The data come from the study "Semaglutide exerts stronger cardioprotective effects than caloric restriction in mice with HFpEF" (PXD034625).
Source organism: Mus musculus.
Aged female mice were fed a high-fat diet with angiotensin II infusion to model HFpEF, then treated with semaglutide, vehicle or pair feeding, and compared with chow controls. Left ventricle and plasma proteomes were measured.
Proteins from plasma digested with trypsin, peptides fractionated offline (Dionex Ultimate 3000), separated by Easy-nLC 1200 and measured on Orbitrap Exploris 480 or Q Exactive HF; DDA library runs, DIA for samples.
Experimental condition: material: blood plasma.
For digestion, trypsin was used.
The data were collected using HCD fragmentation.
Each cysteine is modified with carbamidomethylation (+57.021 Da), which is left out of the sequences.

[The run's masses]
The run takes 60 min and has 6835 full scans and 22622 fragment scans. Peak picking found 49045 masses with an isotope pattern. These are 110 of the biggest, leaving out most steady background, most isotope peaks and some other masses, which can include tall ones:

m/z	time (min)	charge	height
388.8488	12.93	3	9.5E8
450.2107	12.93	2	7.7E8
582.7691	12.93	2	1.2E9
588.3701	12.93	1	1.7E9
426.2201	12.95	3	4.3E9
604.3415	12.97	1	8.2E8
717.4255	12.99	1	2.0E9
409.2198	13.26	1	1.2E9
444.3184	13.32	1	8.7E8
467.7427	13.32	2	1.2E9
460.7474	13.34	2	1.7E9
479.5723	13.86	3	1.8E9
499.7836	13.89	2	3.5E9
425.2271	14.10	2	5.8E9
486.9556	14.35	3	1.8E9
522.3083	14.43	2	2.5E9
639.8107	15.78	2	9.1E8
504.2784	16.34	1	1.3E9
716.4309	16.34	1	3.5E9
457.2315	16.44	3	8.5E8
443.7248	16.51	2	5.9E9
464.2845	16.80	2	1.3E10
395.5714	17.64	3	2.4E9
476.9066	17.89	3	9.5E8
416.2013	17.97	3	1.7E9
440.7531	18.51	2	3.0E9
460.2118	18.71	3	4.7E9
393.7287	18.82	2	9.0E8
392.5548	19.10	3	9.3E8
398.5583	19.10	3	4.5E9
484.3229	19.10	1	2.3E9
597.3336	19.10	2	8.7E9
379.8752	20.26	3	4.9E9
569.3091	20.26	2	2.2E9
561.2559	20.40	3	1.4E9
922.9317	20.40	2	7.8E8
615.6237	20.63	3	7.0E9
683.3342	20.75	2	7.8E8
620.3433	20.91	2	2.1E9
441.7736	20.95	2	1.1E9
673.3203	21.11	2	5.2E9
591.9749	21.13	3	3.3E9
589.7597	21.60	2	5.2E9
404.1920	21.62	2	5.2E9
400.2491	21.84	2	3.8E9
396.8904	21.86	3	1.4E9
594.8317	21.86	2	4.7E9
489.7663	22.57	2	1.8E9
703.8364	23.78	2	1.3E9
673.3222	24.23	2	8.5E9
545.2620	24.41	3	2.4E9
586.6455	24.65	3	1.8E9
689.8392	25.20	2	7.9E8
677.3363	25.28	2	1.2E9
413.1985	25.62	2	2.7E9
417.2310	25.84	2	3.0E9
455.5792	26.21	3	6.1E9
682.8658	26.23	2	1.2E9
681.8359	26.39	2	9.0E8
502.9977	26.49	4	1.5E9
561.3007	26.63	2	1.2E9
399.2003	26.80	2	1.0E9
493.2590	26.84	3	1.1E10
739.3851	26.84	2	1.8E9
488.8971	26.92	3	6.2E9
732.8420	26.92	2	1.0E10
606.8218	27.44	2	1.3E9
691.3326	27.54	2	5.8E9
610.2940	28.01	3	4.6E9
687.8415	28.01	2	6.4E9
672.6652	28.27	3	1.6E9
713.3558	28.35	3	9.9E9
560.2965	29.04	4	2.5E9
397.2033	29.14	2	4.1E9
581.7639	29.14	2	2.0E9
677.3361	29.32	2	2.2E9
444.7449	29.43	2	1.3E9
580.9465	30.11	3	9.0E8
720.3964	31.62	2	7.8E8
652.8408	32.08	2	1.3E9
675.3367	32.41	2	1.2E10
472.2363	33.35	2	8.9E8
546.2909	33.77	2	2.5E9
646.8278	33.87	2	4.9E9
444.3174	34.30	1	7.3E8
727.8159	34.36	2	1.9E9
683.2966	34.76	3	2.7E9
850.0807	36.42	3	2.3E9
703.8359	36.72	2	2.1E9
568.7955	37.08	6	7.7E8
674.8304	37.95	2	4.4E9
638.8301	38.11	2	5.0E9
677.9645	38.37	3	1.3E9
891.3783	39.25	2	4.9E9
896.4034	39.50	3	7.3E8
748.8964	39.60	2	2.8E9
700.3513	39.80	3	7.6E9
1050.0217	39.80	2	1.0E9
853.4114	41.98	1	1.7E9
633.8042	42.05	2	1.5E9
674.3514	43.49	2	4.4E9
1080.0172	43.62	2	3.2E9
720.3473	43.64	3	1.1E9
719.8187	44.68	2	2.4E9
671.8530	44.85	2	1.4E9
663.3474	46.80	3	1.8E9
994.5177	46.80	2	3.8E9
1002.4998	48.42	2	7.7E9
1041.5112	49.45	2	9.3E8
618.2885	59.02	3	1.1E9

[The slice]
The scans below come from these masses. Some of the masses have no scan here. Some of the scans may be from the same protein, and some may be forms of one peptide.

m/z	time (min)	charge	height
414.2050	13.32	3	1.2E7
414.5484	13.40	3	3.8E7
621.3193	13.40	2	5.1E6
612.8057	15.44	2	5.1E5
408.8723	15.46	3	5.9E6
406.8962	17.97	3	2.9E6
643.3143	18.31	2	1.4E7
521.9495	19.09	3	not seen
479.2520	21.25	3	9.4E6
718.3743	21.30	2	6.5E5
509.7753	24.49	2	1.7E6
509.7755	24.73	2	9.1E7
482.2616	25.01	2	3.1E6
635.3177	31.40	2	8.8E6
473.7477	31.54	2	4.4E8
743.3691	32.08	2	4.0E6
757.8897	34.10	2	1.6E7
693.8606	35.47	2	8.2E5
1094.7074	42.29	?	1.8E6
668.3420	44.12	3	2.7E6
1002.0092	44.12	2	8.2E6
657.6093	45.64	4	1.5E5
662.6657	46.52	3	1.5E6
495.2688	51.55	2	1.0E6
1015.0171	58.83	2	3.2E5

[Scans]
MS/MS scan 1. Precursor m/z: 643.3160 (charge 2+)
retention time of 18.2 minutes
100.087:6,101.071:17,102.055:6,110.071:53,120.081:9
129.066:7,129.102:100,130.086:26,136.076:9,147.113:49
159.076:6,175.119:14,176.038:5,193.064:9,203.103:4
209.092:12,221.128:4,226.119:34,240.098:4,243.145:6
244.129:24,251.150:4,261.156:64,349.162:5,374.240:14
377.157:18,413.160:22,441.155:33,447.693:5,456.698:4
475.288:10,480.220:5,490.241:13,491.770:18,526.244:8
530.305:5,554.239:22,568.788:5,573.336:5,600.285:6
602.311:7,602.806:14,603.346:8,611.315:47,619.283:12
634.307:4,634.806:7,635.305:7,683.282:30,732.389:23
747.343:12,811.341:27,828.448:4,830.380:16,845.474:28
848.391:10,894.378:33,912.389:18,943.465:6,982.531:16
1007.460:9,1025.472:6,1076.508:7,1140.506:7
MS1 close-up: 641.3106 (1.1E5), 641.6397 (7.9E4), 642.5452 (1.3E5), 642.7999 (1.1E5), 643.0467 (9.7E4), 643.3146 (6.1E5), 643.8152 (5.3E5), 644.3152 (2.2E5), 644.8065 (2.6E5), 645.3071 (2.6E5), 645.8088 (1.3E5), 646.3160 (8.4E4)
Matches:
1. (+27.99)-M(+15.99)QHLEQTLNK, 85%
Source protein: Alpha-1-antitrypsin 1-4 (Serpina1d, Q00897) (or a close relative)
Explained peaks:
ion	m/z
imm. Q	101.071
imm. E	102.055
imm. H	110.071
y1-H2O	129.102
y1-NH3	130.086
y1	147.113
b1	176.038
b2-CH4SO	240.098
y2-H2O	243.145
y2-NH3	244.129
internal HL	251.150
y2	261.156
y3	374.240
b3-CH4SO	377.157
a3	413.160
b3	441.155
b7-H2O++	447.693
b7++	456.698
y4	475.288
b4-CH4SO	490.241
y8++	491.770
a4	526.244
b4	554.239
y5	603.346
parent-CH4SO++	611.315
b5-CH4SO	619.283
parent-H2O++	634.307
parent-NH3++	634.806
parent-NH3++ 13C	635.305
b5	683.282
y6	732.389
b6-CH4SO	747.343
b6	811.341
y7-NH3	828.448
y7	845.474
b7-CH4SO	848.391
b7-H2O	894.378
b7	912.389
y8	982.531
b8-H2O	1007.460
b8	1025.472

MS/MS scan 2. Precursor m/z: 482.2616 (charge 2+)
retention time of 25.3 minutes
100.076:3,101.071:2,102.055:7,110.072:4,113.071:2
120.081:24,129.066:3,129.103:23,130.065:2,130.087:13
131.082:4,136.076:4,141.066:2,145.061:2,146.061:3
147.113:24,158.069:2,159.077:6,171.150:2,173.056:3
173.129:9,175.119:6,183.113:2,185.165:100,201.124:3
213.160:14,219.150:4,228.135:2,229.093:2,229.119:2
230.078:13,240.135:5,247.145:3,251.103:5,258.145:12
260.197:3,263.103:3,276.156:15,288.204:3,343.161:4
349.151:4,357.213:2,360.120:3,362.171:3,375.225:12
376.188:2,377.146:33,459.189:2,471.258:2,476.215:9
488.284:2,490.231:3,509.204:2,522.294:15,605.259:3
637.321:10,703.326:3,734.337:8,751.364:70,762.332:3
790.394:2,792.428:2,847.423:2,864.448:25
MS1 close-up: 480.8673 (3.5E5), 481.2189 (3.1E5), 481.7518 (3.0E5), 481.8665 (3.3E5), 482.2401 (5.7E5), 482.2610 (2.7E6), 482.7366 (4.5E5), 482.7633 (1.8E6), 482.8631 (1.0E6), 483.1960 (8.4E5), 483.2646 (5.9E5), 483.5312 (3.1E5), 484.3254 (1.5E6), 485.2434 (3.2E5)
Matches:
1. VINDFVEK, 99%
Source protein: Alpha-1-antitrypsin 1-4 (Serpina1d, Q00897) (or a close relative)
Explained peaks:
ion	m/z
imm. E	102.055
imm. F	120.081
y1-H2O	129.103
y1-NH3	130.087
y1	147.113
a2	185.165
internal VE-CO	201.124
b2	213.160
internal FV-CO	219.150
internal IN	228.135
internal VE	229.119
internal ND	230.078
internal FV	247.145
y2-H2O	258.145
internal DF	263.103
y2	276.156
internal IND	343.161
y3-H2O	357.213
internal DFV	362.171
y3	375.225
y6++	376.188
internal NDF	377.146
internal NDFV	476.215
internal INDF	490.231
y4	522.294
y5	637.321
y6-NH3	734.337
y6	751.364
y7-NH3	847.423
y7	864.448

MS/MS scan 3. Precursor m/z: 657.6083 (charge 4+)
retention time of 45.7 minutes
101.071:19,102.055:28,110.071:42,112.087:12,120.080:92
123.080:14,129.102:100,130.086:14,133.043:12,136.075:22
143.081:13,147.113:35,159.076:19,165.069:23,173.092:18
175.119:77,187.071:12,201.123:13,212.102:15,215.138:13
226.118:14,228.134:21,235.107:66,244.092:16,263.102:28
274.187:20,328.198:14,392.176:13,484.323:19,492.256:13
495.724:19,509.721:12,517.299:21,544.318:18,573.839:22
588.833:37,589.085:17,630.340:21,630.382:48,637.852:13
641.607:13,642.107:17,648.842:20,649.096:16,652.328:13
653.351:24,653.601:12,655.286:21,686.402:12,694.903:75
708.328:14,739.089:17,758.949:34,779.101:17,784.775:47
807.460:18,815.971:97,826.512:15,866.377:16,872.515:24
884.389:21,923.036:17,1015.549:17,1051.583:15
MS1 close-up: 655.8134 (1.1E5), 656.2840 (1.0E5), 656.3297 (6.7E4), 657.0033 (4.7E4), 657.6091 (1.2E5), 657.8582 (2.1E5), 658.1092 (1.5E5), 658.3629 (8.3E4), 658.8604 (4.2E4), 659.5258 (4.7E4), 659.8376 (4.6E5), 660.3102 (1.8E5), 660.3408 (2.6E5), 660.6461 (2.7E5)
Matches:
1. M(+15.99)QHLEQTLNKELISQFLLNRR, 99%
Source protein: Alpha-1-antitrypsin 1-4 (Serpina1d, Q00897)
Explained peaks:
ion	m/z
imm. Q	101.071
imm. E	102.055
imm. H	110.071
imm. R-NH3	112.087
imm. F	120.080
y1	175.119
internal IS	201.123
b2-CH4SO	212.102
internal TL	215.138
internal LN	228.134
b6++	392.176
y8++	517.299
y13+++	544.318
y9++	573.839
y19++++	588.833
y19++++ 13C	589.085
y10++	630.382
parent-CH4SO++++	641.607
parent-NH3++++	653.351
parent-NH3++++ 13C	653.601
b5	655.286
y11++	694.903
y18+++	739.089
y12++	758.949
y19+++	784.775
y13-NH3++	807.460
y13++	815.971
b7-H2O	866.377
y14++	872.515
b7	884.389
y15++	923.036
y17++	1051.583

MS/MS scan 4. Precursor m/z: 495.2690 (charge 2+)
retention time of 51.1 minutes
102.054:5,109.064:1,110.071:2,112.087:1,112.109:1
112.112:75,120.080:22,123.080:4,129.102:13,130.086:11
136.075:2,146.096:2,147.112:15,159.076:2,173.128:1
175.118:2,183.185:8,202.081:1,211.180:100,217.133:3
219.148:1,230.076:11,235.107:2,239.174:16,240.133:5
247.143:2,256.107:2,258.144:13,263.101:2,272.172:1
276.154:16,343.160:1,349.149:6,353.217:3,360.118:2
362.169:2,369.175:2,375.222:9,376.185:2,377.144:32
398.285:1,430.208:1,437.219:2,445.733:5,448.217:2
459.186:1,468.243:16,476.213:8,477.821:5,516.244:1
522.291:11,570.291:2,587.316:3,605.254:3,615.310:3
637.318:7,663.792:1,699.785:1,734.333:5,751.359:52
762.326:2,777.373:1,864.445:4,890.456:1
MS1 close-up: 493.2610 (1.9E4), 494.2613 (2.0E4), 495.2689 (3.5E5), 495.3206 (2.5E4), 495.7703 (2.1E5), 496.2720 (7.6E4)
Compared with scan 2, the neutral mass is about 26.01 Da heavier. The peaks in common include scan 2's y1, y2, y3, y4, y5, y6, y6++ and y7. Moved by the same mass: scan 2's b2 to 239.174.
Matches:
1. (+26.02)-VINDFVEK, 80%
Source protein: Alpha-1-antitrypsin 1-4 (Serpina1d, Q00897) (or a close relative), if the peptide is right
Explained peaks:
ion	m/z
imm. E	102.054
imm. F	120.080
y1-H2O	129.102
y1-NH3	130.086
y1	147.112
internal ND-CO	202.081
a2	211.180
internal FV-CO	219.148
internal ND	230.076
internal DF-CO	235.107
b2	239.174
internal FV	247.143
y2-H2O	258.144
internal DF	263.101
y2	276.154
internal IND	343.160
b3	353.217
internal DFV	362.169
y3	375.222
y6++	376.185
internal NDF	377.144
b4	468.243
internal NDFV	476.213
y4	522.291
a5	587.316
b5	615.310
y5	637.318
y6-NH3	734.333
y6	751.359
y7	864.445

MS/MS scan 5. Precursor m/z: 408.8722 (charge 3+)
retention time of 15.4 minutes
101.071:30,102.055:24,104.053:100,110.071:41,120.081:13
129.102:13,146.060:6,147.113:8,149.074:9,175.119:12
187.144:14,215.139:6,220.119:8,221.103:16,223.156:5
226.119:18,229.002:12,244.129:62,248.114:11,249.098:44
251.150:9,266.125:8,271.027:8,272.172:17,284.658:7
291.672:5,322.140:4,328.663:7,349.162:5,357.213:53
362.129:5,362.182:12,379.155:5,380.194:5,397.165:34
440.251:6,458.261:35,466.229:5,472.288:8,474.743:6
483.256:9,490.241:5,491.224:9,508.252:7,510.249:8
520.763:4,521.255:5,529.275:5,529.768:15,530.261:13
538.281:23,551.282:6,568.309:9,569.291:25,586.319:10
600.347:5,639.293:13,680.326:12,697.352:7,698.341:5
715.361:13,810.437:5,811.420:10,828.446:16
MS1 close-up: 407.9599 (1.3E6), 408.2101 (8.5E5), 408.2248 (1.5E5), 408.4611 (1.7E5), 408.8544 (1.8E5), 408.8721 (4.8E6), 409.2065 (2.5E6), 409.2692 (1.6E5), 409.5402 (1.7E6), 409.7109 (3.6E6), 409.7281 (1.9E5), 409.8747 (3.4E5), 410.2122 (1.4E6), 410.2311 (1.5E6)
Matches:
1. MQHLEQTLN(-17.03)K, 75%
Source protein: Alpha-1-antitrypsin 1-4 (Serpina1d, Q00897) (or a close relative), if the peptide is right
Explained peaks:
ion	m/z
imm. Q	101.071
imm. E	102.055
imm. M	104.053
imm. H	110.071
y1-H2O	129.102
y1	147.113
internal TL-CO	187.144
internal TL	215.139
internal HL-CO	223.156
y2-H2O	226.119
y2	244.129
internal HL	251.150
internal QH	266.125
y5-H2O++	284.658
y3	357.213
internal HLE-H2O	362.182
b3-H2O	379.155
internal HLE	380.194
b3	397.165
y4-H2O	440.251
y4	458.261
y8-NH3++	474.743
y8++	483.256
internal QHLE	508.252
b4	510.249
y9-H2O++	538.281
y5-H2O	568.309
y5-NH3	569.291
y5	586.319
b5	639.293
y6-H2O	697.352
y6-NH3	698.341
y6	715.361
y7-H2O	810.437
y7-NH3	811.420
y7	828.446

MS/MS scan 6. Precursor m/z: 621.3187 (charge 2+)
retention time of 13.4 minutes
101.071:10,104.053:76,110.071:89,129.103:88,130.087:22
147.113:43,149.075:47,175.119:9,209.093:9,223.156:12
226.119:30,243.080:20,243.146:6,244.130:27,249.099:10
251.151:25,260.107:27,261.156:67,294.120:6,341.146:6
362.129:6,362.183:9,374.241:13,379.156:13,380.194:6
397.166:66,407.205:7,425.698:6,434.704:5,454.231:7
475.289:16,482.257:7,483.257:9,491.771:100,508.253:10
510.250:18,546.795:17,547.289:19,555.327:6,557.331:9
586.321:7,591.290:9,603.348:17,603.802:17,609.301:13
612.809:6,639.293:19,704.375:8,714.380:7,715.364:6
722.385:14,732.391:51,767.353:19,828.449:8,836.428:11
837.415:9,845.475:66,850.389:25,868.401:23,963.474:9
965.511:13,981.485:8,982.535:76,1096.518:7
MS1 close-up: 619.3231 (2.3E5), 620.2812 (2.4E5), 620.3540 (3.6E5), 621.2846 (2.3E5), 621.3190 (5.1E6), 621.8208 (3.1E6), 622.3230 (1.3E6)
Against scan 1, this peptide measures about 43.99 Da lighter. Shared peaks include that scan's y2, y3, y4, y5, y6, y7, y8 and y8++. Shifted by that mass: scan 1's b3 to 397.166, b4 to 510.250, b5 to 639.293, b6 to 767.353, b7 to 868.401.
Matches:
1. MQHLEQTLNK, 99%
Source protein: Alpha-1-antitrypsin 1-4 (Serpina1d, Q00897) (or a close relative)
Explained peaks:
ion	m/z
imm. Q	101.071
imm. M	104.053
imm. H	110.071
y1-H2O	129.103
y1-NH3	130.087
y1	147.113
internal HL-CO	223.156
b2-NH3	243.080
y2-H2O	243.146
y2-NH3	244.130
internal HL	251.151
b2	260.107
y2	261.156
internal HLE-H2O	362.183
y3	374.241
b3-H2O	379.156
internal HLE	380.194
b3	397.166
b7-H2O++	425.698
b7++	434.704
y4	475.289
a4	482.257
y8-NH3++	483.257
y8++	491.771
internal QHLE	508.253
b4	510.250
y9-H2O++	546.795
y9-NH3++	547.289
y5-NH3	586.321
y5	603.348
parent-NH3++	612.809
b5	639.293
y6-H2O	714.380
y6-NH3	715.364
y6	732.391
b6	767.353
y7-NH3	828.449
y7	845.475
b7-H2O	850.389
b7	868.401
b8-H2O	963.474
y8-NH3	965.511
b8	981.485
y8	982.535

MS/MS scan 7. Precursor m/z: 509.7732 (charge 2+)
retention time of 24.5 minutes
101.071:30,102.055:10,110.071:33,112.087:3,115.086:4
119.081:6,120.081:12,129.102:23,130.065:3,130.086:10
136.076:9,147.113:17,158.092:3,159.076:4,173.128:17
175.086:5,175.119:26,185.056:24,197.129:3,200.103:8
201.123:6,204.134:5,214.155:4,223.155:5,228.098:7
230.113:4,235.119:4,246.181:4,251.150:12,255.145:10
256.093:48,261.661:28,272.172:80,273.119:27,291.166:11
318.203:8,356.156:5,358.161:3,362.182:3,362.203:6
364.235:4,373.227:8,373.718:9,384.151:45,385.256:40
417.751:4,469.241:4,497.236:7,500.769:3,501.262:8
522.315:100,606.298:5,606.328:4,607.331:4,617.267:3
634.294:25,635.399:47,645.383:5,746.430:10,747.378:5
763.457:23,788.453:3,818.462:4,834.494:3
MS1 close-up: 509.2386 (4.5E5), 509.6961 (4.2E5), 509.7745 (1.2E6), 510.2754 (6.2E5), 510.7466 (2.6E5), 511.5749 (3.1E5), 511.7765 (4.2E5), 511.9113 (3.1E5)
Matches:
1. SD(-18.01)AQIHIPR, 60%
2. S(-18.01)DAQIHIPR, 30%
Localization is not certain.
Source protein: Alpha-1-antitrypsin 1-4 (Serpina1d, Q00897)
Explained peaks, taking the likeliest candidate:
ion	m/z
imm. Q	101.071
imm. H	110.071
imm. R-NH3	112.087
y1-NH3	158.092
y1	175.119
b2	185.056
internal AQ	200.103
internal IH-CO	223.155
a3	228.098
internal IH	251.150
y2-NH3	255.145
b3	256.093
y4++	261.661
y2	272.172
y5++	318.203
a4	356.156
internal IHI	364.235
y6-NH3++	373.718
b4	384.151
y3	385.256
y7++	417.751
a5	469.241
b5	497.236
parent-H2O++	500.769
parent-NH3++	501.262
y4	522.315
a6	606.298
b6-NH3	617.267
b6	634.294
y5	635.399
y6-NH3	746.430
b7	747.378
y6	763.457
y7	834.494

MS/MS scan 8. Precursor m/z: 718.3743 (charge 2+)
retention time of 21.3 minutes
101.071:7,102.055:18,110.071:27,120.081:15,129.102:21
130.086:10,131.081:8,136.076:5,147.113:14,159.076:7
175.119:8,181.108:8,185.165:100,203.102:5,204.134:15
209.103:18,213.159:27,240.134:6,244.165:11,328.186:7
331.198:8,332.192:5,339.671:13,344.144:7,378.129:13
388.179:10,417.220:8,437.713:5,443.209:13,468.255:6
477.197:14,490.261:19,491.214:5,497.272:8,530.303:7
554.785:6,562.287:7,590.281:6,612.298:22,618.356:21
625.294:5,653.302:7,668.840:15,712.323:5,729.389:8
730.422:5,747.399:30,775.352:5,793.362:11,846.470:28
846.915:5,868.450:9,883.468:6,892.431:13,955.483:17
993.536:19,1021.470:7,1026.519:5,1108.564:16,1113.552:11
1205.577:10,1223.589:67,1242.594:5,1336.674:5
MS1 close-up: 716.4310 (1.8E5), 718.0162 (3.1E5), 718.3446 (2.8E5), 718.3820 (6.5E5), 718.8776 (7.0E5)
Against scan 2, this peptide measures about 472.23 Da heavier. The peaks in common include that scan's b2 and y1. Shifted by that mass, divided by the ion's charge: scan 2's y6 to 1223.589 (y11 here), y6++ to 612.298 (y11++ here), y7 to 1336.674 (y12 here).
Matches:
1. VIN(+0.98)DFVEKGTQGK, 99%
Source protein: Alpha-1-antitrypsin 1-4 (Serpina1d, Q00897) (or a close relative)
Explained peaks:
ion	m/z
imm. Q	101.071
imm. E	102.055
imm. F	120.081
y1-H2O	129.102
y1-NH3	130.086
internal GT-CO	131.081
y1	147.113
internal GT	159.076
a2	185.165
y2	204.134
b2	213.159
b3	328.186
y3	332.192
internal IN(+0.98)D	344.144
internal N(+0.98)DF	378.129
b4	443.209
internal N(+0.98)DFV	477.197
y5	490.261
internal IN(+0.98)DF	491.214
y9++	497.272
y10++	554.785
a5	562.287
b5	590.281
y11++	612.298
y6	618.356
y12++	668.840
y7-H2O	729.389
y7	747.399
y8	846.470
y9	993.536
y10	1108.564
y11-H2O	1205.577
y11	1223.589
y12	1336.674

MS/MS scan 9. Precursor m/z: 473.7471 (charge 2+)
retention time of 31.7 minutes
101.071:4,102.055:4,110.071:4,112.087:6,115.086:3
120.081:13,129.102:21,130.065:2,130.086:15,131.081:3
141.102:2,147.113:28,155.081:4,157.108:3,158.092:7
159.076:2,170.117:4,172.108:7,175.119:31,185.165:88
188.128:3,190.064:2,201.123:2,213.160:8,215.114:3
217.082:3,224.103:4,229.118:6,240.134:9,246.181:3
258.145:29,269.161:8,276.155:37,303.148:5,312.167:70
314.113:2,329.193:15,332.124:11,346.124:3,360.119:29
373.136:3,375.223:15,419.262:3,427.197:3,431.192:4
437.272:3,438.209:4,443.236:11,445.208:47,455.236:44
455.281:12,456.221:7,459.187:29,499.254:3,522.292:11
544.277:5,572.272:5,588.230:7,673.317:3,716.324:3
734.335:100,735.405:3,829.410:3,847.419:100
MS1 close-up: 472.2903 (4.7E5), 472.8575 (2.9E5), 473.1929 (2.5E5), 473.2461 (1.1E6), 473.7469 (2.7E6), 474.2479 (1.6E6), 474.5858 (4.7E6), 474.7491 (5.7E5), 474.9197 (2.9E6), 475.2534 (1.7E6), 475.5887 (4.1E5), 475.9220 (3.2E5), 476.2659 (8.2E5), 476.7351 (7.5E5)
Relative to scan 2, the neutral mass is about 17.03 Da lighter. The peaks in common include that scan's b2, y1, y2, y3 and y4. Moved by the same mass: that scan's y6 to 734.335, y7 to 847.419.
Matches:
1. VIN(-17.03)DFVEK, 75%
Source protein: Alpha-1-antitrypsin 1-4 (Serpina1d, Q00897) (or a close relative), if the peptide is right
Explained peaks:
ion	m/z
imm. E	102.055
imm. F	120.081
y1-H2O	129.102
y1-NH3	130.086
y1	147.113
a2	185.165
internal VE-CO	201.123
b2	213.160
internal VE	229.118
y2-H2O	258.145
y2	276.155
internal N(-17.03)DF	360.119
y3	375.223
internal N(-17.03)DFV	459.187
y4	522.292
a5	544.277
b5	572.272
y6-H2O	716.324
y6	734.335
y7-H2O	829.410
y7	847.419

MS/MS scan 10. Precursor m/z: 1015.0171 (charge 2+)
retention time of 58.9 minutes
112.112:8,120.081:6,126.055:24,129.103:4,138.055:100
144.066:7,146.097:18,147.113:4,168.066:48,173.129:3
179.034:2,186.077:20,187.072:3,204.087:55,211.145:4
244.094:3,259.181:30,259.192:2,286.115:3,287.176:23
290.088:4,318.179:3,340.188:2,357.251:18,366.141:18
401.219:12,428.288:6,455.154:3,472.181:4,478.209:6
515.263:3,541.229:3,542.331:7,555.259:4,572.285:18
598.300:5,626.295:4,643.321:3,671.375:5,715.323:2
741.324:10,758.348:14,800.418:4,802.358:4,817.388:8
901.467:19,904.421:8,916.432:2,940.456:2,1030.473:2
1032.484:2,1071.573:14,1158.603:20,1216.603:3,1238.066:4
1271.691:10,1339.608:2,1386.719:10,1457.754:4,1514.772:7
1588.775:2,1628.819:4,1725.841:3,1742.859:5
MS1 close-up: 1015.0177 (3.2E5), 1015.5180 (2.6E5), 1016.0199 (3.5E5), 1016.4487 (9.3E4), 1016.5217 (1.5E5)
Matches:
1. (+26.02)-IFNNGADLSGITEENAPLK, 45%
Source protein: Alpha-1-antitrypsin 1-4 (Serpina1d, Q00897) (or a close relative), if the peptide is right
Explained peaks:
ion	m/z
a1	112.112
imm. F	120.081
y1-H2O	129.103
y1	147.113
internal AD	187.072
internal PL	211.145
internal EN	244.094
a2	259.181
internal NNG	286.115
b2	287.176
y3	357.251
b3	401.219
y4	428.288
b4	515.263
y5	542.331
b5-NH3	555.259
b5	572.285
b6-NH3	626.295
b6	643.321
y6	671.375
b7-NH3	741.324
b7	758.348
y7	800.418
y8	901.467
b9-H2O	940.456
y10	1071.573
y11	1158.603
y12	1271.691
y13	1386.719
y14	1457.754
y15	1514.772
y16	1628.819
y17-NH3	1725.841
y17	1742.859

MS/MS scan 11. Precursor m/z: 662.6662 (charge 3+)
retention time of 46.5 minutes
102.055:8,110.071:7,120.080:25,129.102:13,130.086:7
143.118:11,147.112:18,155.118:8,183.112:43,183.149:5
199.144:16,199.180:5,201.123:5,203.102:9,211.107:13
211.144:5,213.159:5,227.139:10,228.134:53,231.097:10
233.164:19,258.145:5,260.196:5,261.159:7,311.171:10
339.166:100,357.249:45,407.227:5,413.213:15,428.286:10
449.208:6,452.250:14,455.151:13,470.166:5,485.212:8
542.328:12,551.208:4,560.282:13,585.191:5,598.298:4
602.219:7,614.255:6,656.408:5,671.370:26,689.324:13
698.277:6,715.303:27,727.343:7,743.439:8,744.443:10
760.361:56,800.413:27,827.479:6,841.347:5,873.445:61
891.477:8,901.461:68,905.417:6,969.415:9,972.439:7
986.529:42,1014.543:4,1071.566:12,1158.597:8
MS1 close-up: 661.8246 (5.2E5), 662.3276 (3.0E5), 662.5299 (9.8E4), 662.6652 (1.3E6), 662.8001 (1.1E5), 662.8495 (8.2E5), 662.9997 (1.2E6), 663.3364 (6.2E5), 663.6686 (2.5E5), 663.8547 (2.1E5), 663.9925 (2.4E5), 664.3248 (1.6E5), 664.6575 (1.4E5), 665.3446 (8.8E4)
Matches:
1. IFN(-17.03)NGADLSGITEENAPLK, 35%
2. IFNN(-17.03)GADLSGITEENAPLK, 35%
Localization is not certain.
Source protein: Alpha-1-antitrypsin 1-4 (Serpina1d, Q00897) (or a close relative), if the peptide is right
Explained peaks, taking the likeliest candidate:
ion	m/z
imm. E	102.055
imm. F	120.080
y1-H2O	129.102
y1-NH3	130.086
y1	147.112
a2	233.164
internal LSG	258.145
y2	260.196
b2	261.159
y3	357.249
y4	428.286
y5	542.328
y6	671.370
b7-NH3	698.277
b7	715.303
y7	800.413
y8	901.461
b10	972.439
y9	1014.543
y10	1071.566
y11	1158.597

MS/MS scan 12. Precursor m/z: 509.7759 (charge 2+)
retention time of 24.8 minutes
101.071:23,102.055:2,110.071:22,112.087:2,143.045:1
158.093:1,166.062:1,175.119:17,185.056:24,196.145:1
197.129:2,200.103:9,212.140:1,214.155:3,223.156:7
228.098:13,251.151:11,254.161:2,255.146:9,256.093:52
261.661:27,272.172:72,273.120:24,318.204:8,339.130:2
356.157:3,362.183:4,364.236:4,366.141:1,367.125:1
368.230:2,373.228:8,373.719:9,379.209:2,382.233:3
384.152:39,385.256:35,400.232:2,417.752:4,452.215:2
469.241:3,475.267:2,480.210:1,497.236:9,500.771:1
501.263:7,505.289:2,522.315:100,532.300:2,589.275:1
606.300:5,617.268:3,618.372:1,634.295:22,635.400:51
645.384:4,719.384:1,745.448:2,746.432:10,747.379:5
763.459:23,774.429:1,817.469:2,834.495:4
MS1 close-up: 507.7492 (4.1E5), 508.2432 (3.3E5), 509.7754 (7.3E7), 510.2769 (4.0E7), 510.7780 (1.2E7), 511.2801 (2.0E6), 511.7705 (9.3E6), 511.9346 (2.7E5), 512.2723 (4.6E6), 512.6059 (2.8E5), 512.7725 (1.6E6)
Matches:
1. S(-18.01)DAQIHIPR, 70%
2. SD(-18.01)AQIHIPR, 20%
Localization is not certain.
Source protein: Alpha-1-antitrypsin 1-4 (Serpina1d, Q00897)
Explained peaks, taking the likeliest candidate:
ion	m/z
imm. Q	101.071
imm. H	110.071
imm. R-NH3	112.087
y1-NH3	158.093
y1	175.119
b2	185.056
internal AQ	200.103
internal IH-CO	223.156
a3	228.098
internal IH	251.151
y2-H2O	254.161
y2-NH3	255.146
b3	256.093
y4++	261.661
y2	272.172
y5++	318.204
a4	356.157
internal IHI	364.236
b4-H2O	366.141
b4-NH3	367.125
y3-NH3	368.230
y6-NH3++	373.719
internal QIH	379.209
y6++	382.233
b4	384.152
y3	385.256
y7++	417.752
a5	469.241
y8++	475.267
b5-NH3	480.210
b5	497.236
parent-H2O++	500.771
parent-NH3++	501.263
y4-NH3	505.289
y4	522.315
a6	606.300
b6-NH3	617.268
y5-NH3	618.372
b6	634.295
y5	635.400
a7	719.384
y6-NH3	746.432
b7	747.379
y6	763.459
y7-NH3	817.469
y7	834.495

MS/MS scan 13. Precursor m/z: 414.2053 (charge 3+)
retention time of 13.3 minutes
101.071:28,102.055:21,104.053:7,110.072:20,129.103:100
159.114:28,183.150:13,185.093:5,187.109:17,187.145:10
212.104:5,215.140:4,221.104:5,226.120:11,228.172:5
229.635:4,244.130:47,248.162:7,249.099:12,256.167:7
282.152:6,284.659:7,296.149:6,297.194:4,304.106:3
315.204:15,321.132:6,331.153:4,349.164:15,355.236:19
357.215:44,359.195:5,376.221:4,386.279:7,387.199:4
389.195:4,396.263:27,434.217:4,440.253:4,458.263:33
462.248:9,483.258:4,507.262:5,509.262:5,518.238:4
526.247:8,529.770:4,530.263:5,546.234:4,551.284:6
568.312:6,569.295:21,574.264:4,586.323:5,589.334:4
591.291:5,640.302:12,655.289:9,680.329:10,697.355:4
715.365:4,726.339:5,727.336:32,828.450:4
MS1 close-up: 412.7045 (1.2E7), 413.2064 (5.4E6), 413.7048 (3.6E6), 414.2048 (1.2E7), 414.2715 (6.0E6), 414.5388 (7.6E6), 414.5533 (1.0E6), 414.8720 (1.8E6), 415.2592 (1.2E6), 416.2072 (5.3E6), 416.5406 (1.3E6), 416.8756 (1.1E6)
Matches:
1. M(+15.99)QHLEQTLN(-17.03)K, 75%
Source protein: Alpha-1-antitrypsin 1-4 (Serpina1d, Q00897) (or a close relative), if the peptide is right
Explained peaks:
ion	m/z
imm. Q	101.071
imm. E	102.055
imm. M	104.053
imm. H	110.072
y1-H2O	129.103
b2-CH4SO	212.104
y2-H2O	226.120
y4++	229.635
y2	244.130
y5-H2O++	284.659
b3-CH4SO	349.164
y3	357.215
y4-H2O	440.253
y4	458.263
b4-CH4SO	462.248
y8++	483.258
b4	526.247
y5-H2O	568.312
y5-NH3	569.295
y5	586.323
b5-CH4SO	591.291
b5	655.289
y6-H2O	697.355
y6	715.365
y7	828.450

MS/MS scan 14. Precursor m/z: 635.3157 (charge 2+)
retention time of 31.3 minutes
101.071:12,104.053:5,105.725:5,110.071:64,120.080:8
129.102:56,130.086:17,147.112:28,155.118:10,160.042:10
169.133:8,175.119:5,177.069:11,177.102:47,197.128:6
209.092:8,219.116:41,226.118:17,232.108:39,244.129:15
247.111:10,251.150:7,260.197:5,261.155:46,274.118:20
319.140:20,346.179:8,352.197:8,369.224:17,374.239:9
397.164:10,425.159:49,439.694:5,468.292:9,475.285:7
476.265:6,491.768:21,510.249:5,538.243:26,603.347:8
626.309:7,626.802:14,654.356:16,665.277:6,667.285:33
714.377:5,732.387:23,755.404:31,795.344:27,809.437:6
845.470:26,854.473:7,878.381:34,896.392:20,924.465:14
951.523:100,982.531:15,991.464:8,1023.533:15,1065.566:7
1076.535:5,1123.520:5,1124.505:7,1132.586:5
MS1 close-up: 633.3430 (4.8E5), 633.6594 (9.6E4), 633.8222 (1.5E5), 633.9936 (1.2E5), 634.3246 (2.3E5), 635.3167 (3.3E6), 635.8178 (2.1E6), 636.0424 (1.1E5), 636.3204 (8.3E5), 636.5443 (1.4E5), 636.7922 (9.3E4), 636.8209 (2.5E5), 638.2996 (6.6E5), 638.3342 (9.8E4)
Against scan 1, the neutral mass is about 16.00 Da lighter. The peaks in common include that scan's y2, y3, y4, y5, y6, y7, y8 and y8++. Shifted by that mass: scan 1's b1 to 160.042, b3 to 425.159, b4 to 538.243, b5 to 667.285, b6 to 795.344.
Matches:
1. (+27.99)-MQHLEQTLNK, 90%
Source protein: Alpha-1-antitrypsin 1-4 (Serpina1d, Q00897) (or a close relative)
Explained peaks:
ion	m/z
imm. Q	101.071
imm. M	104.053
imm. H	110.071
y1-H2O	129.102
y1-NH3	130.086
y1	147.112
b1	160.042
y2-NH3	244.129
internal HL	251.150
y2	261.155
y3	374.239
a3	397.164
b3	425.159
b7-H2O++	439.694
y4	475.285
y8++	491.768
a4	510.249
b4	538.243
y5	603.347
parent-H2O++	626.309
parent-NH3++	626.802
b5	667.285
y6-H2O	714.377
y6	732.387
b6	795.344
y7	845.470
b7-H2O	878.381
b7	896.392
y8	982.531
b8-H2O	991.464
b9	1123.520

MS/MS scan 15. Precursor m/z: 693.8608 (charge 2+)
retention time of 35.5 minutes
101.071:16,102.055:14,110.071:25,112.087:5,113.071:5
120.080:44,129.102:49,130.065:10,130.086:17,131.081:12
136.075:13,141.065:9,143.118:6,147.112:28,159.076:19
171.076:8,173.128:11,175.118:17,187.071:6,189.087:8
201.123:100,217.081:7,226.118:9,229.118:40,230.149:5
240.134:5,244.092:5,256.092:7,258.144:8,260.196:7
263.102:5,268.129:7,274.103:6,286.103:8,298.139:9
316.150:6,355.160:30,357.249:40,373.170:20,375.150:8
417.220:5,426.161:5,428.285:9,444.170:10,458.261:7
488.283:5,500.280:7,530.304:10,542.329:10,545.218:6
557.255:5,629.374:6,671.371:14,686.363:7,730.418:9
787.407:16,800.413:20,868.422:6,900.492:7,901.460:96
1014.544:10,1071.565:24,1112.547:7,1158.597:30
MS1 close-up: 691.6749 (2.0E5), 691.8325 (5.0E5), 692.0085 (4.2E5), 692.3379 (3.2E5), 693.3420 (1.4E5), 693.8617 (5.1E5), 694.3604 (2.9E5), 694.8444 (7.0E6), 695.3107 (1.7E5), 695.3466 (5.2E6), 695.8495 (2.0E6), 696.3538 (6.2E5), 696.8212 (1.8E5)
Matches:
1. DLSGITEENAPLK, 99%
Source protein: Alpha-1-antitrypsin 1-4 (Serpina1d, Q00897) (or a close relative)
Explained peaks:
ion	m/z
imm. E	102.055
y1-H2O	129.102
y1-NH3	130.086
y1	147.112
a2	201.123
b2	229.118
internal LSG-H2O	240.134
internal EN	244.092
internal LSG	258.144
y2	260.196
b3-H2O	298.139
b3	316.150
b4-H2O	355.160
y3	357.249
b4	373.170
y4	428.285
internal EENA	444.170
y5	542.329
y6	671.371
y7	800.413
y8	901.460
y9	1014.544
y10	1071.565
y11	1158.597

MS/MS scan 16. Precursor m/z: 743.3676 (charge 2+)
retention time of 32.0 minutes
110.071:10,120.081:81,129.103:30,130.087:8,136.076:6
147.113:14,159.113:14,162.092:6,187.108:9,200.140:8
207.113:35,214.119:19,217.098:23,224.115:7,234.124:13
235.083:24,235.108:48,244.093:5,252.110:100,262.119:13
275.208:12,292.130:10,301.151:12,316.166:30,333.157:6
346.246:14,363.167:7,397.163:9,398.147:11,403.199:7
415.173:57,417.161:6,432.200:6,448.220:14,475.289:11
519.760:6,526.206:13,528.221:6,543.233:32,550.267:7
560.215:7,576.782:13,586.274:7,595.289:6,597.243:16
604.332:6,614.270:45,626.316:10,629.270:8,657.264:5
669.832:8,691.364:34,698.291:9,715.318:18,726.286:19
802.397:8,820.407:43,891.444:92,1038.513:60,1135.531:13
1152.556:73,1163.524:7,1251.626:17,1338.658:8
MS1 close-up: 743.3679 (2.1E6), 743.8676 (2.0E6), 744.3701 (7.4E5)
Matches:
1. FSVNFAESEEAKK, 99%
Source protein: Alpha-1-antitrypsin 1-4 (Serpina1d, Q00897) (or a close relative)
Explained peaks:
ion	m/z
imm. F	120.081
y1-H2O	129.103
y1-NH3	130.087
y1	147.113
internal SV-CO	159.113
internal SV	187.108
internal AK	200.140
a2	207.113
internal VN	214.119
b2-H2O	217.098
internal NF-CO	234.124
b2	235.108
internal NF	262.119
y2	275.208
internal SVN	301.151
b3-H2O	316.166
internal NFA	333.157
y3	346.246
internal AESE	417.161
b4	448.220
y4	475.289
y9++	519.760
y10++	576.782
b5	595.289
y5	604.332
y11++	626.316
y12++	669.832
y6	691.364
y7-H2O	802.397
y7	820.407
y8	891.444
y9	1038.513
y10-NH3	1135.531
y10	1152.556
y11	1251.626
y12	1338.658

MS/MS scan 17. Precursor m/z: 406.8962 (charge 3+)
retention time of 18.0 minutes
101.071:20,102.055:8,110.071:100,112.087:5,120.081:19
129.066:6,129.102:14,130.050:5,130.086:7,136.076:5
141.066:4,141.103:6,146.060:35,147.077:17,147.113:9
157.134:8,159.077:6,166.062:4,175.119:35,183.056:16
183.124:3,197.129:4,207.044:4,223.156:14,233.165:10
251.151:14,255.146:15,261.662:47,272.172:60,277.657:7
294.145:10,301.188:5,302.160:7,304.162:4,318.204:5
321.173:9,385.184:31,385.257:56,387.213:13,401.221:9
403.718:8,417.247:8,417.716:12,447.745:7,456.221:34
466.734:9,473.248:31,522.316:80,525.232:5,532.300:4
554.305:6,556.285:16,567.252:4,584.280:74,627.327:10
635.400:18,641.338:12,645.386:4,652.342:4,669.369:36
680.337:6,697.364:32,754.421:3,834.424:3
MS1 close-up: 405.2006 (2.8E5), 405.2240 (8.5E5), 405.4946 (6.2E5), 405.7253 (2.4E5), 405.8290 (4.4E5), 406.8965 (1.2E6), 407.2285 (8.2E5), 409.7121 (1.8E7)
Matches:
1. (+26.02)-RSDAQIHIPR, 50%
Source protein: Alpha-1-antitrypsin 1-4 (Serpina1d, Q00897), if the peptide is right
Explained peaks:
ion	m/z
imm. Q	101.071
imm. H	110.071
imm. R-NH3	112.087
y1	175.119
b1	183.124
internal IH-CO	223.156
internal IH	251.151
y2-NH3	255.146
y4++	261.662
y2	272.172
y5++	318.204
b3	385.184
y3	385.257
parent-NH3+++	401.221
b7++	417.716
b4	456.221
y4	522.316
a5	556.285
b5-NH3	567.252
b5	584.280
y5	635.400
a6	669.369
b6-NH3	680.337
b6	697.364
b7	834.424

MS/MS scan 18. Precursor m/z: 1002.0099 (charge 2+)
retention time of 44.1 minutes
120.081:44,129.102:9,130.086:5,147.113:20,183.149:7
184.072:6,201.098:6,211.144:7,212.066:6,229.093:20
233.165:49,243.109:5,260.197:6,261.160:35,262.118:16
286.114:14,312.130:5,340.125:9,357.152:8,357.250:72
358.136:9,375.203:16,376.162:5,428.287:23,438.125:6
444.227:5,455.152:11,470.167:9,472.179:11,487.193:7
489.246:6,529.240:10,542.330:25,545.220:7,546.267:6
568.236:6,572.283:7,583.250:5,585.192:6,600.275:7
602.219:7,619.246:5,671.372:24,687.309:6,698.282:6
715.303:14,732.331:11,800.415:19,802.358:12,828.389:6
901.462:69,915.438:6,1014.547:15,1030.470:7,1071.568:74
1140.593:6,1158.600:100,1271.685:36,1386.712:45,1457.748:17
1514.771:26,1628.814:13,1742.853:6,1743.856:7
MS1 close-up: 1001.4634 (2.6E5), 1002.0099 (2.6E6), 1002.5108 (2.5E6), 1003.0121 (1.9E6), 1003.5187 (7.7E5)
Against scan 15, the neutral mass is about 616.30 Da heavier. Recurring here: that scan's y4, y5, y6, y7, y8, y9, y10 and y11.
Matches:
1. IFNNGADLSGITEENAPLK, 99%
Source protein: Alpha-1-antitrypsin 1-4 (Serpina1d, Q00897) (or a close relative)
Explained peaks:
ion	m/z
imm. F	120.081
y1-H2O	129.102
y1-NH3	130.086
y1	147.113
internal PL-CO	183.149
internal NN-CO	201.098
internal PL	211.144
internal NN	229.093
a2	233.165
internal NGA	243.109
y2	260.197
b2	261.160
internal FN	262.118
internal NNG	286.114
internal NNGA	357.152
y3	357.250
internal NGAD	358.136
b3	375.203
internal FNN	376.162
y4	428.287
b4	489.246
b5-NH3	529.240
y5	542.330
b5	546.267
b6-NH3	600.275
y6	671.372
b7-NH3	715.303
b7	732.331
y7	800.415
b8-NH3	828.389
y8	901.462
y9	1014.547
y10	1071.568
y11-H2O	1140.593
y11	1158.600
y12	1271.685
y13	1386.712
y14	1457.748
y15	1514.771
y16	1628.814
y17	1742.853
y17 13C	1743.856

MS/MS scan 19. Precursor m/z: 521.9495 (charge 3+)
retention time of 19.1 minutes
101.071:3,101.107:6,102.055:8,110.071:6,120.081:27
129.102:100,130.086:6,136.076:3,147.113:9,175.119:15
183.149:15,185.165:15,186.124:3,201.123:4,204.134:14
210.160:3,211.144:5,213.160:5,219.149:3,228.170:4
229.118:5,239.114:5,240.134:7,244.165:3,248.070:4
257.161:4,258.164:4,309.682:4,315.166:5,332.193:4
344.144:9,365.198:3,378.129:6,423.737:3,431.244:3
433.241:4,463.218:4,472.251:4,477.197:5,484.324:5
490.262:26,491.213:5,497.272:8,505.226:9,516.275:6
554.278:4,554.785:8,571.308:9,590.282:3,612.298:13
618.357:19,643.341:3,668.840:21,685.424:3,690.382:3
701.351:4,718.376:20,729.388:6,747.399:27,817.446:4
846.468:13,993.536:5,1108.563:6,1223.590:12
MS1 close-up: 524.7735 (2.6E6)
Compared with scan 8, the neutral mass is about 128.09 Da heavier. Shared peaks include that scan's y8, y9, y9++, y10, y10++, y11, y11++ and y12++. Shifted by that mass: scan 8's b4 to 571.308 (b5 here), b5 to 718.376 (b6 here).
Matches:
1. KVIN(+0.98)DFVEKGTQGK, 99%
Source protein: Alpha-1-antitrypsin 1-4 (Serpina1d, Q00897) (or a close relative)
Explained peaks:
ion	m/z
imm. Q	101.071
a1	101.107
imm. E	102.055
imm. F	120.081
y1-H2O	129.102
y1-NH3	130.086
y1	147.113
internal VI-CO	185.165
y2-H2O	186.124
internal IN(+0.98)-CO	201.123
y2	204.134
b2-H2O	210.160
b2-NH3	211.144
internal VI	213.160
b2	228.170
internal IN(+0.98)	229.118
y6++	309.682
y3-NH3	315.166
y3	332.193
internal IN(+0.98)D	344.144
y7-H2O++	365.198
internal N(+0.98)DF	378.129
y8++	423.737
y4	433.241
y5-H2O	472.251
internal N(+0.98)DFV	477.197
y5	490.262
internal IN(+0.98)DF	491.213
y9++	497.272
parent-NH3+++	516.275
b5-NH3	554.278
y10++	554.785
b5	571.308
y11++	612.298
y6	618.357
y12++	668.840
a6	690.382
b6-NH3	701.351
b6	718.376
y7-H2O	729.388
y7	747.399
b7	817.446
y8	846.468
y9	993.536
y10	1108.563
y11	1223.590

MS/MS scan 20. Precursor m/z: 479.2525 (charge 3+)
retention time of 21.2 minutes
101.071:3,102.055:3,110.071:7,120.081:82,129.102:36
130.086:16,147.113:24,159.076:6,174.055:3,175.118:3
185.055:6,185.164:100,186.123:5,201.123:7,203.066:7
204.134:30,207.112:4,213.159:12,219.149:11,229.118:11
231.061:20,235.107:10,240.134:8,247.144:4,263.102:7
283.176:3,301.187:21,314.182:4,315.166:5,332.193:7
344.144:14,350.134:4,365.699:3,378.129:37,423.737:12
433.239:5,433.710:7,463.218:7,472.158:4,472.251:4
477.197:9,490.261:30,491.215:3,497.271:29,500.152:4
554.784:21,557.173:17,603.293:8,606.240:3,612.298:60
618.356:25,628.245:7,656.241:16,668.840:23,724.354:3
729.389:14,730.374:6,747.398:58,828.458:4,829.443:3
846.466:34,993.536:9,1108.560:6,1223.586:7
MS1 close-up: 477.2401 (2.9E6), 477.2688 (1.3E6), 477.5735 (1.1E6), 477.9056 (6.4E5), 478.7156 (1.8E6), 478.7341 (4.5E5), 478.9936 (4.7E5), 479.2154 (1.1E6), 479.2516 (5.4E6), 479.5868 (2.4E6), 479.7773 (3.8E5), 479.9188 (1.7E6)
Same neutral mass as scan 8, at another charge and at about the same time. Shared peaks include that scan's y8, y9, y9++, y10, y10++, y11, y11++ and y12++.
Matches:
1. VIN(+0.98)DFVEKGTQGK, 99%
Source protein: Alpha-1-antitrypsin 1-4 (Serpina1d, Q00897) (or a close relative)
Explained peaks:
ion	m/z
imm. Q	101.071
imm. E	102.055
imm. F	120.081
y1-H2O	129.102
y1-NH3	130.086
y1	147.113
internal GT	159.076
a2	185.164
y2-H2O	186.123
internal IN(+0.98)-CO	201.123
internal N(+0.98)D-CO	203.066
y2	204.134
b2	213.159
internal FV-CO	219.149
internal IN(+0.98)	229.118
internal N(+0.98)D	231.061
internal DF-CO	235.107
internal FV	247.144
internal DF	263.102
y3-H2O	314.182
y3-NH3	315.166
y3	332.193
internal IN(+0.98)D	344.144
internal N(+0.98)DF	378.129
y8++	423.737
y4	433.239
y5-H2O	472.251
internal N(+0.98)DFV	477.197
y5	490.261
internal IN(+0.98)DF	491.215
y9++	497.271
y10++	554.784
y11-H2O++	603.293
y11++	612.298
y6	618.356
y12++	668.840
y7-H2O	729.389
y7-NH3	730.374
y7	747.398
y8-H2O	828.458
y8-NH3	829.443
y8	846.466
y9	993.536
y10	1108.560
y11	1223.586

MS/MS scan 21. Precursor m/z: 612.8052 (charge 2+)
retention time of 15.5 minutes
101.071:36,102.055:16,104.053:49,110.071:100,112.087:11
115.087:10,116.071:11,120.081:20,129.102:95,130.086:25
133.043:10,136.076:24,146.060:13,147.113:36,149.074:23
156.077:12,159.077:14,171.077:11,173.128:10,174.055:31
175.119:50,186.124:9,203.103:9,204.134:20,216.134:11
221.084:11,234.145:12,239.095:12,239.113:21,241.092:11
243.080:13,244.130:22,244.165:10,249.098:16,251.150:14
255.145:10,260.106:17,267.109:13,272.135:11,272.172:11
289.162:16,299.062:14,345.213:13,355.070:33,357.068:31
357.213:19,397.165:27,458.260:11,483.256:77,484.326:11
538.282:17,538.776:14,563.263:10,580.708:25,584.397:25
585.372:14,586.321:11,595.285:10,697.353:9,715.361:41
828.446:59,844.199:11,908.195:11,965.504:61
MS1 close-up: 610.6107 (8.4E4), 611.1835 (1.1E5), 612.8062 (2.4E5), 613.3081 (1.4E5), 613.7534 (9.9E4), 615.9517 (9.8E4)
Compared with scan 6, the neutral mass is about 17.03 Da lighter. Shared peaks include that scan's b2, b3 and y1. Shifted by that mass: that scan's y2 to 244.130, y3 to 357.213, y4 to 458.260, y5 to 586.321, y6 to 715.361.
Matches:
1. MQHLEQTLN(-17.03)K, 75%
Source protein: Alpha-1-antitrypsin 1-4 (Serpina1d, Q00897) (or a close relative), if the peptide is right
Explained peaks:
ion	m/z
imm. Q	101.071
imm. E	102.055
imm. M	104.053
imm. H	110.071
y1-H2O	129.102
y1-NH3	130.086
y1	147.113
b2-NH3	243.080
y2	244.130
internal HL	251.150
b2	260.106
y3	357.213
b3	397.165
y4	458.260
y8++	483.256
y9-H2O++	538.282
y9-NH3++	538.776
y5	586.321
y6-H2O	697.353
y6	715.361
y7	828.446
y8	965.504

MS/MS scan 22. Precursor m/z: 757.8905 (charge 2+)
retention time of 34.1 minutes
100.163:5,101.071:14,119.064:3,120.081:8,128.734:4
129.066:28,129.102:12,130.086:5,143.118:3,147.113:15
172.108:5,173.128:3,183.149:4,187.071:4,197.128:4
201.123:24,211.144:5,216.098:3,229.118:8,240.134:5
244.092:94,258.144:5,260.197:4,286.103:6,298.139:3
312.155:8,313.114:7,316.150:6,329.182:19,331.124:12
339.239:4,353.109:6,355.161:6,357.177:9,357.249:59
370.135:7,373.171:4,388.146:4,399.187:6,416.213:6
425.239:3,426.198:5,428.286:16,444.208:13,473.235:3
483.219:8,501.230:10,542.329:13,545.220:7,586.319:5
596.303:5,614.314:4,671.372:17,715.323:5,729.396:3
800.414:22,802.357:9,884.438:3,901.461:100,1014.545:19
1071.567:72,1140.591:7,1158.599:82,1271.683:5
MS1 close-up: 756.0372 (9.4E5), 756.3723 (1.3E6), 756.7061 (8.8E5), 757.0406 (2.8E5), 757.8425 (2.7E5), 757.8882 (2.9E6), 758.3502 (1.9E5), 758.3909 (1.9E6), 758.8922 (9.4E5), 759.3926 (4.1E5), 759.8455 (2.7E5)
Against scan 15, this peptide measures about 128.06 Da heavier. Recurring here: scan 15's y4, y5, y6, y7, y8, y9, y10 and y11. Moved by the same mass: scan 15's b2 to 357.177 (b4 here), b3 to 444.208 (b5 here), b4 to 501.230 (b6 here).
Matches:
1. GADLSGITEENAPLK, 99%
Source protein: Alpha-1-antitrypsin 1-4 (Serpina1d, Q00897) (or a close relative)
Explained peaks:
ion	m/z
a2	101.071
b2	129.066
y1-H2O	129.102
y1-NH3	130.086
y1	147.113
internal LS-CO	173.128
internal PL-CO	183.149
internal AD	187.071
internal LS	201.123
internal PL	211.144
a3	216.098
internal DL	229.118
internal LSG-H2O	240.134
b3	244.092
internal LSG	258.144
y2	260.197
internal DLS-H2O	298.139
internal DLS	316.150
a4	329.182
y3-H2O	339.239
b4	357.177
y3	357.249
internal DLSG	373.171
a5	416.213
b5-H2O	426.198
y4	428.286
b5	444.208
a6	473.235
b6-H2O	483.219
b6	501.230
y5	542.329
a7	586.319
b7-H2O	596.303
b7	614.314
y6	671.372
y7	800.414
y8-NH3	884.438
y8	901.461
y9	1014.545
y10	1071.567
y11-H2O	1140.591
y11	1158.599
y12	1271.683

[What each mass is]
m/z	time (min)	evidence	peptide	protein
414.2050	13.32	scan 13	M(+15.99)QHLEQTLN(-17.03)K (uncertain)	Serpina1d (or a close relative), if the peptide is right
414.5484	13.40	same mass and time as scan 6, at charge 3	MQHLEQTLNK	Serpina1d (or a close relative)
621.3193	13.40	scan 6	MQHLEQTLNK	Serpina1d (or a close relative)
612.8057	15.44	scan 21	MQHLEQTLN(-17.03)K (uncertain)	Serpina1d (or a close relative), if the peptide is right
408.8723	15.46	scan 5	MQHLEQTLN(-17.03)K (uncertain)	Serpina1d (or a close relative), if the peptide is right
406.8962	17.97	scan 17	(+26.02)-RSDAQIHIPR (only a guess)	Serpina1d, if the peptide is right
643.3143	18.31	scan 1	(+27.99)-M(+15.99)QHLEQTLNK	Serpina1d (or a close relative)
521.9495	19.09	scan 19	KVIN(+0.98)DFVEKGTQGK	Serpina1d (or a close relative)
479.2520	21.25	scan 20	VIN(+0.98)DFVEKGTQGK	Serpina1d (or a close relative)
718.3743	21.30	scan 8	VIN(+0.98)DFVEKGTQGK	Serpina1d (or a close relative)
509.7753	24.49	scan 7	SD(-18.01)AQIHIPR (site uncertain)	Serpina1d
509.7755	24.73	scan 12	S(-18.01)DAQIHIPR (site uncertain)	Serpina1d
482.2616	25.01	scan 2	VINDFVEK	Serpina1d (or a close relative)
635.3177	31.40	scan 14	(+27.99)-MQHLEQTLNK	Serpina1d (or a close relative)
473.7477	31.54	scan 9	VIN(-17.03)DFVEK (uncertain)	Serpina1d (or a close relative), if the peptide is right
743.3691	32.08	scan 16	FSVNFAESEEAKK	Serpina1d (or a close relative)
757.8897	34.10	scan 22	GADLSGITEENAPLK	Serpina1d (or a close relative)
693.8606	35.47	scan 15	DLSGITEENAPLK	Serpina1d (or a close relative)
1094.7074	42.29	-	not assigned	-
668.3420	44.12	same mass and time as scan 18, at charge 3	IFNNGADLSGITEENAPLK	Serpina1d (or a close relative)
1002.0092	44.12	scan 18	IFNNGADLSGITEENAPLK	Serpina1d (or a close relative)
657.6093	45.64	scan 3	M(+15.99)QHLEQTLNKELISQFLLNRR	Serpina1d
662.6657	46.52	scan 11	IFN(-17.03)NGADLSGITEENAPLK (only a guess)	Serpina1d (or a close relative), if the peptide is right
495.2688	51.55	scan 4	(+26.02)-VINDFVEK (uncertain)	Serpina1d (or a close relative), if the peptide is right
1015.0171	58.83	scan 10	(+26.02)-IFNNGADLSGITEENAPLK (only a guess)	Serpina1d (or a close relative), if the peptide is right

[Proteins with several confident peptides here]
- Scans 1, 2, 3, 6, 7, 8, 12, 14, 15, 16, 18, 19, 20 and 22: 10 peptides of Alpha-1-antitrypsin 1-4 (Serpina1d, Q00897). These scans cover residues 161-186, 278-298, 300-308 and 329-347 of its 413 residues. 8 of the peptides could also come from a close relative. Scans 4, 5, 9, 10, 11, 13, 17 and 21 may belong here too.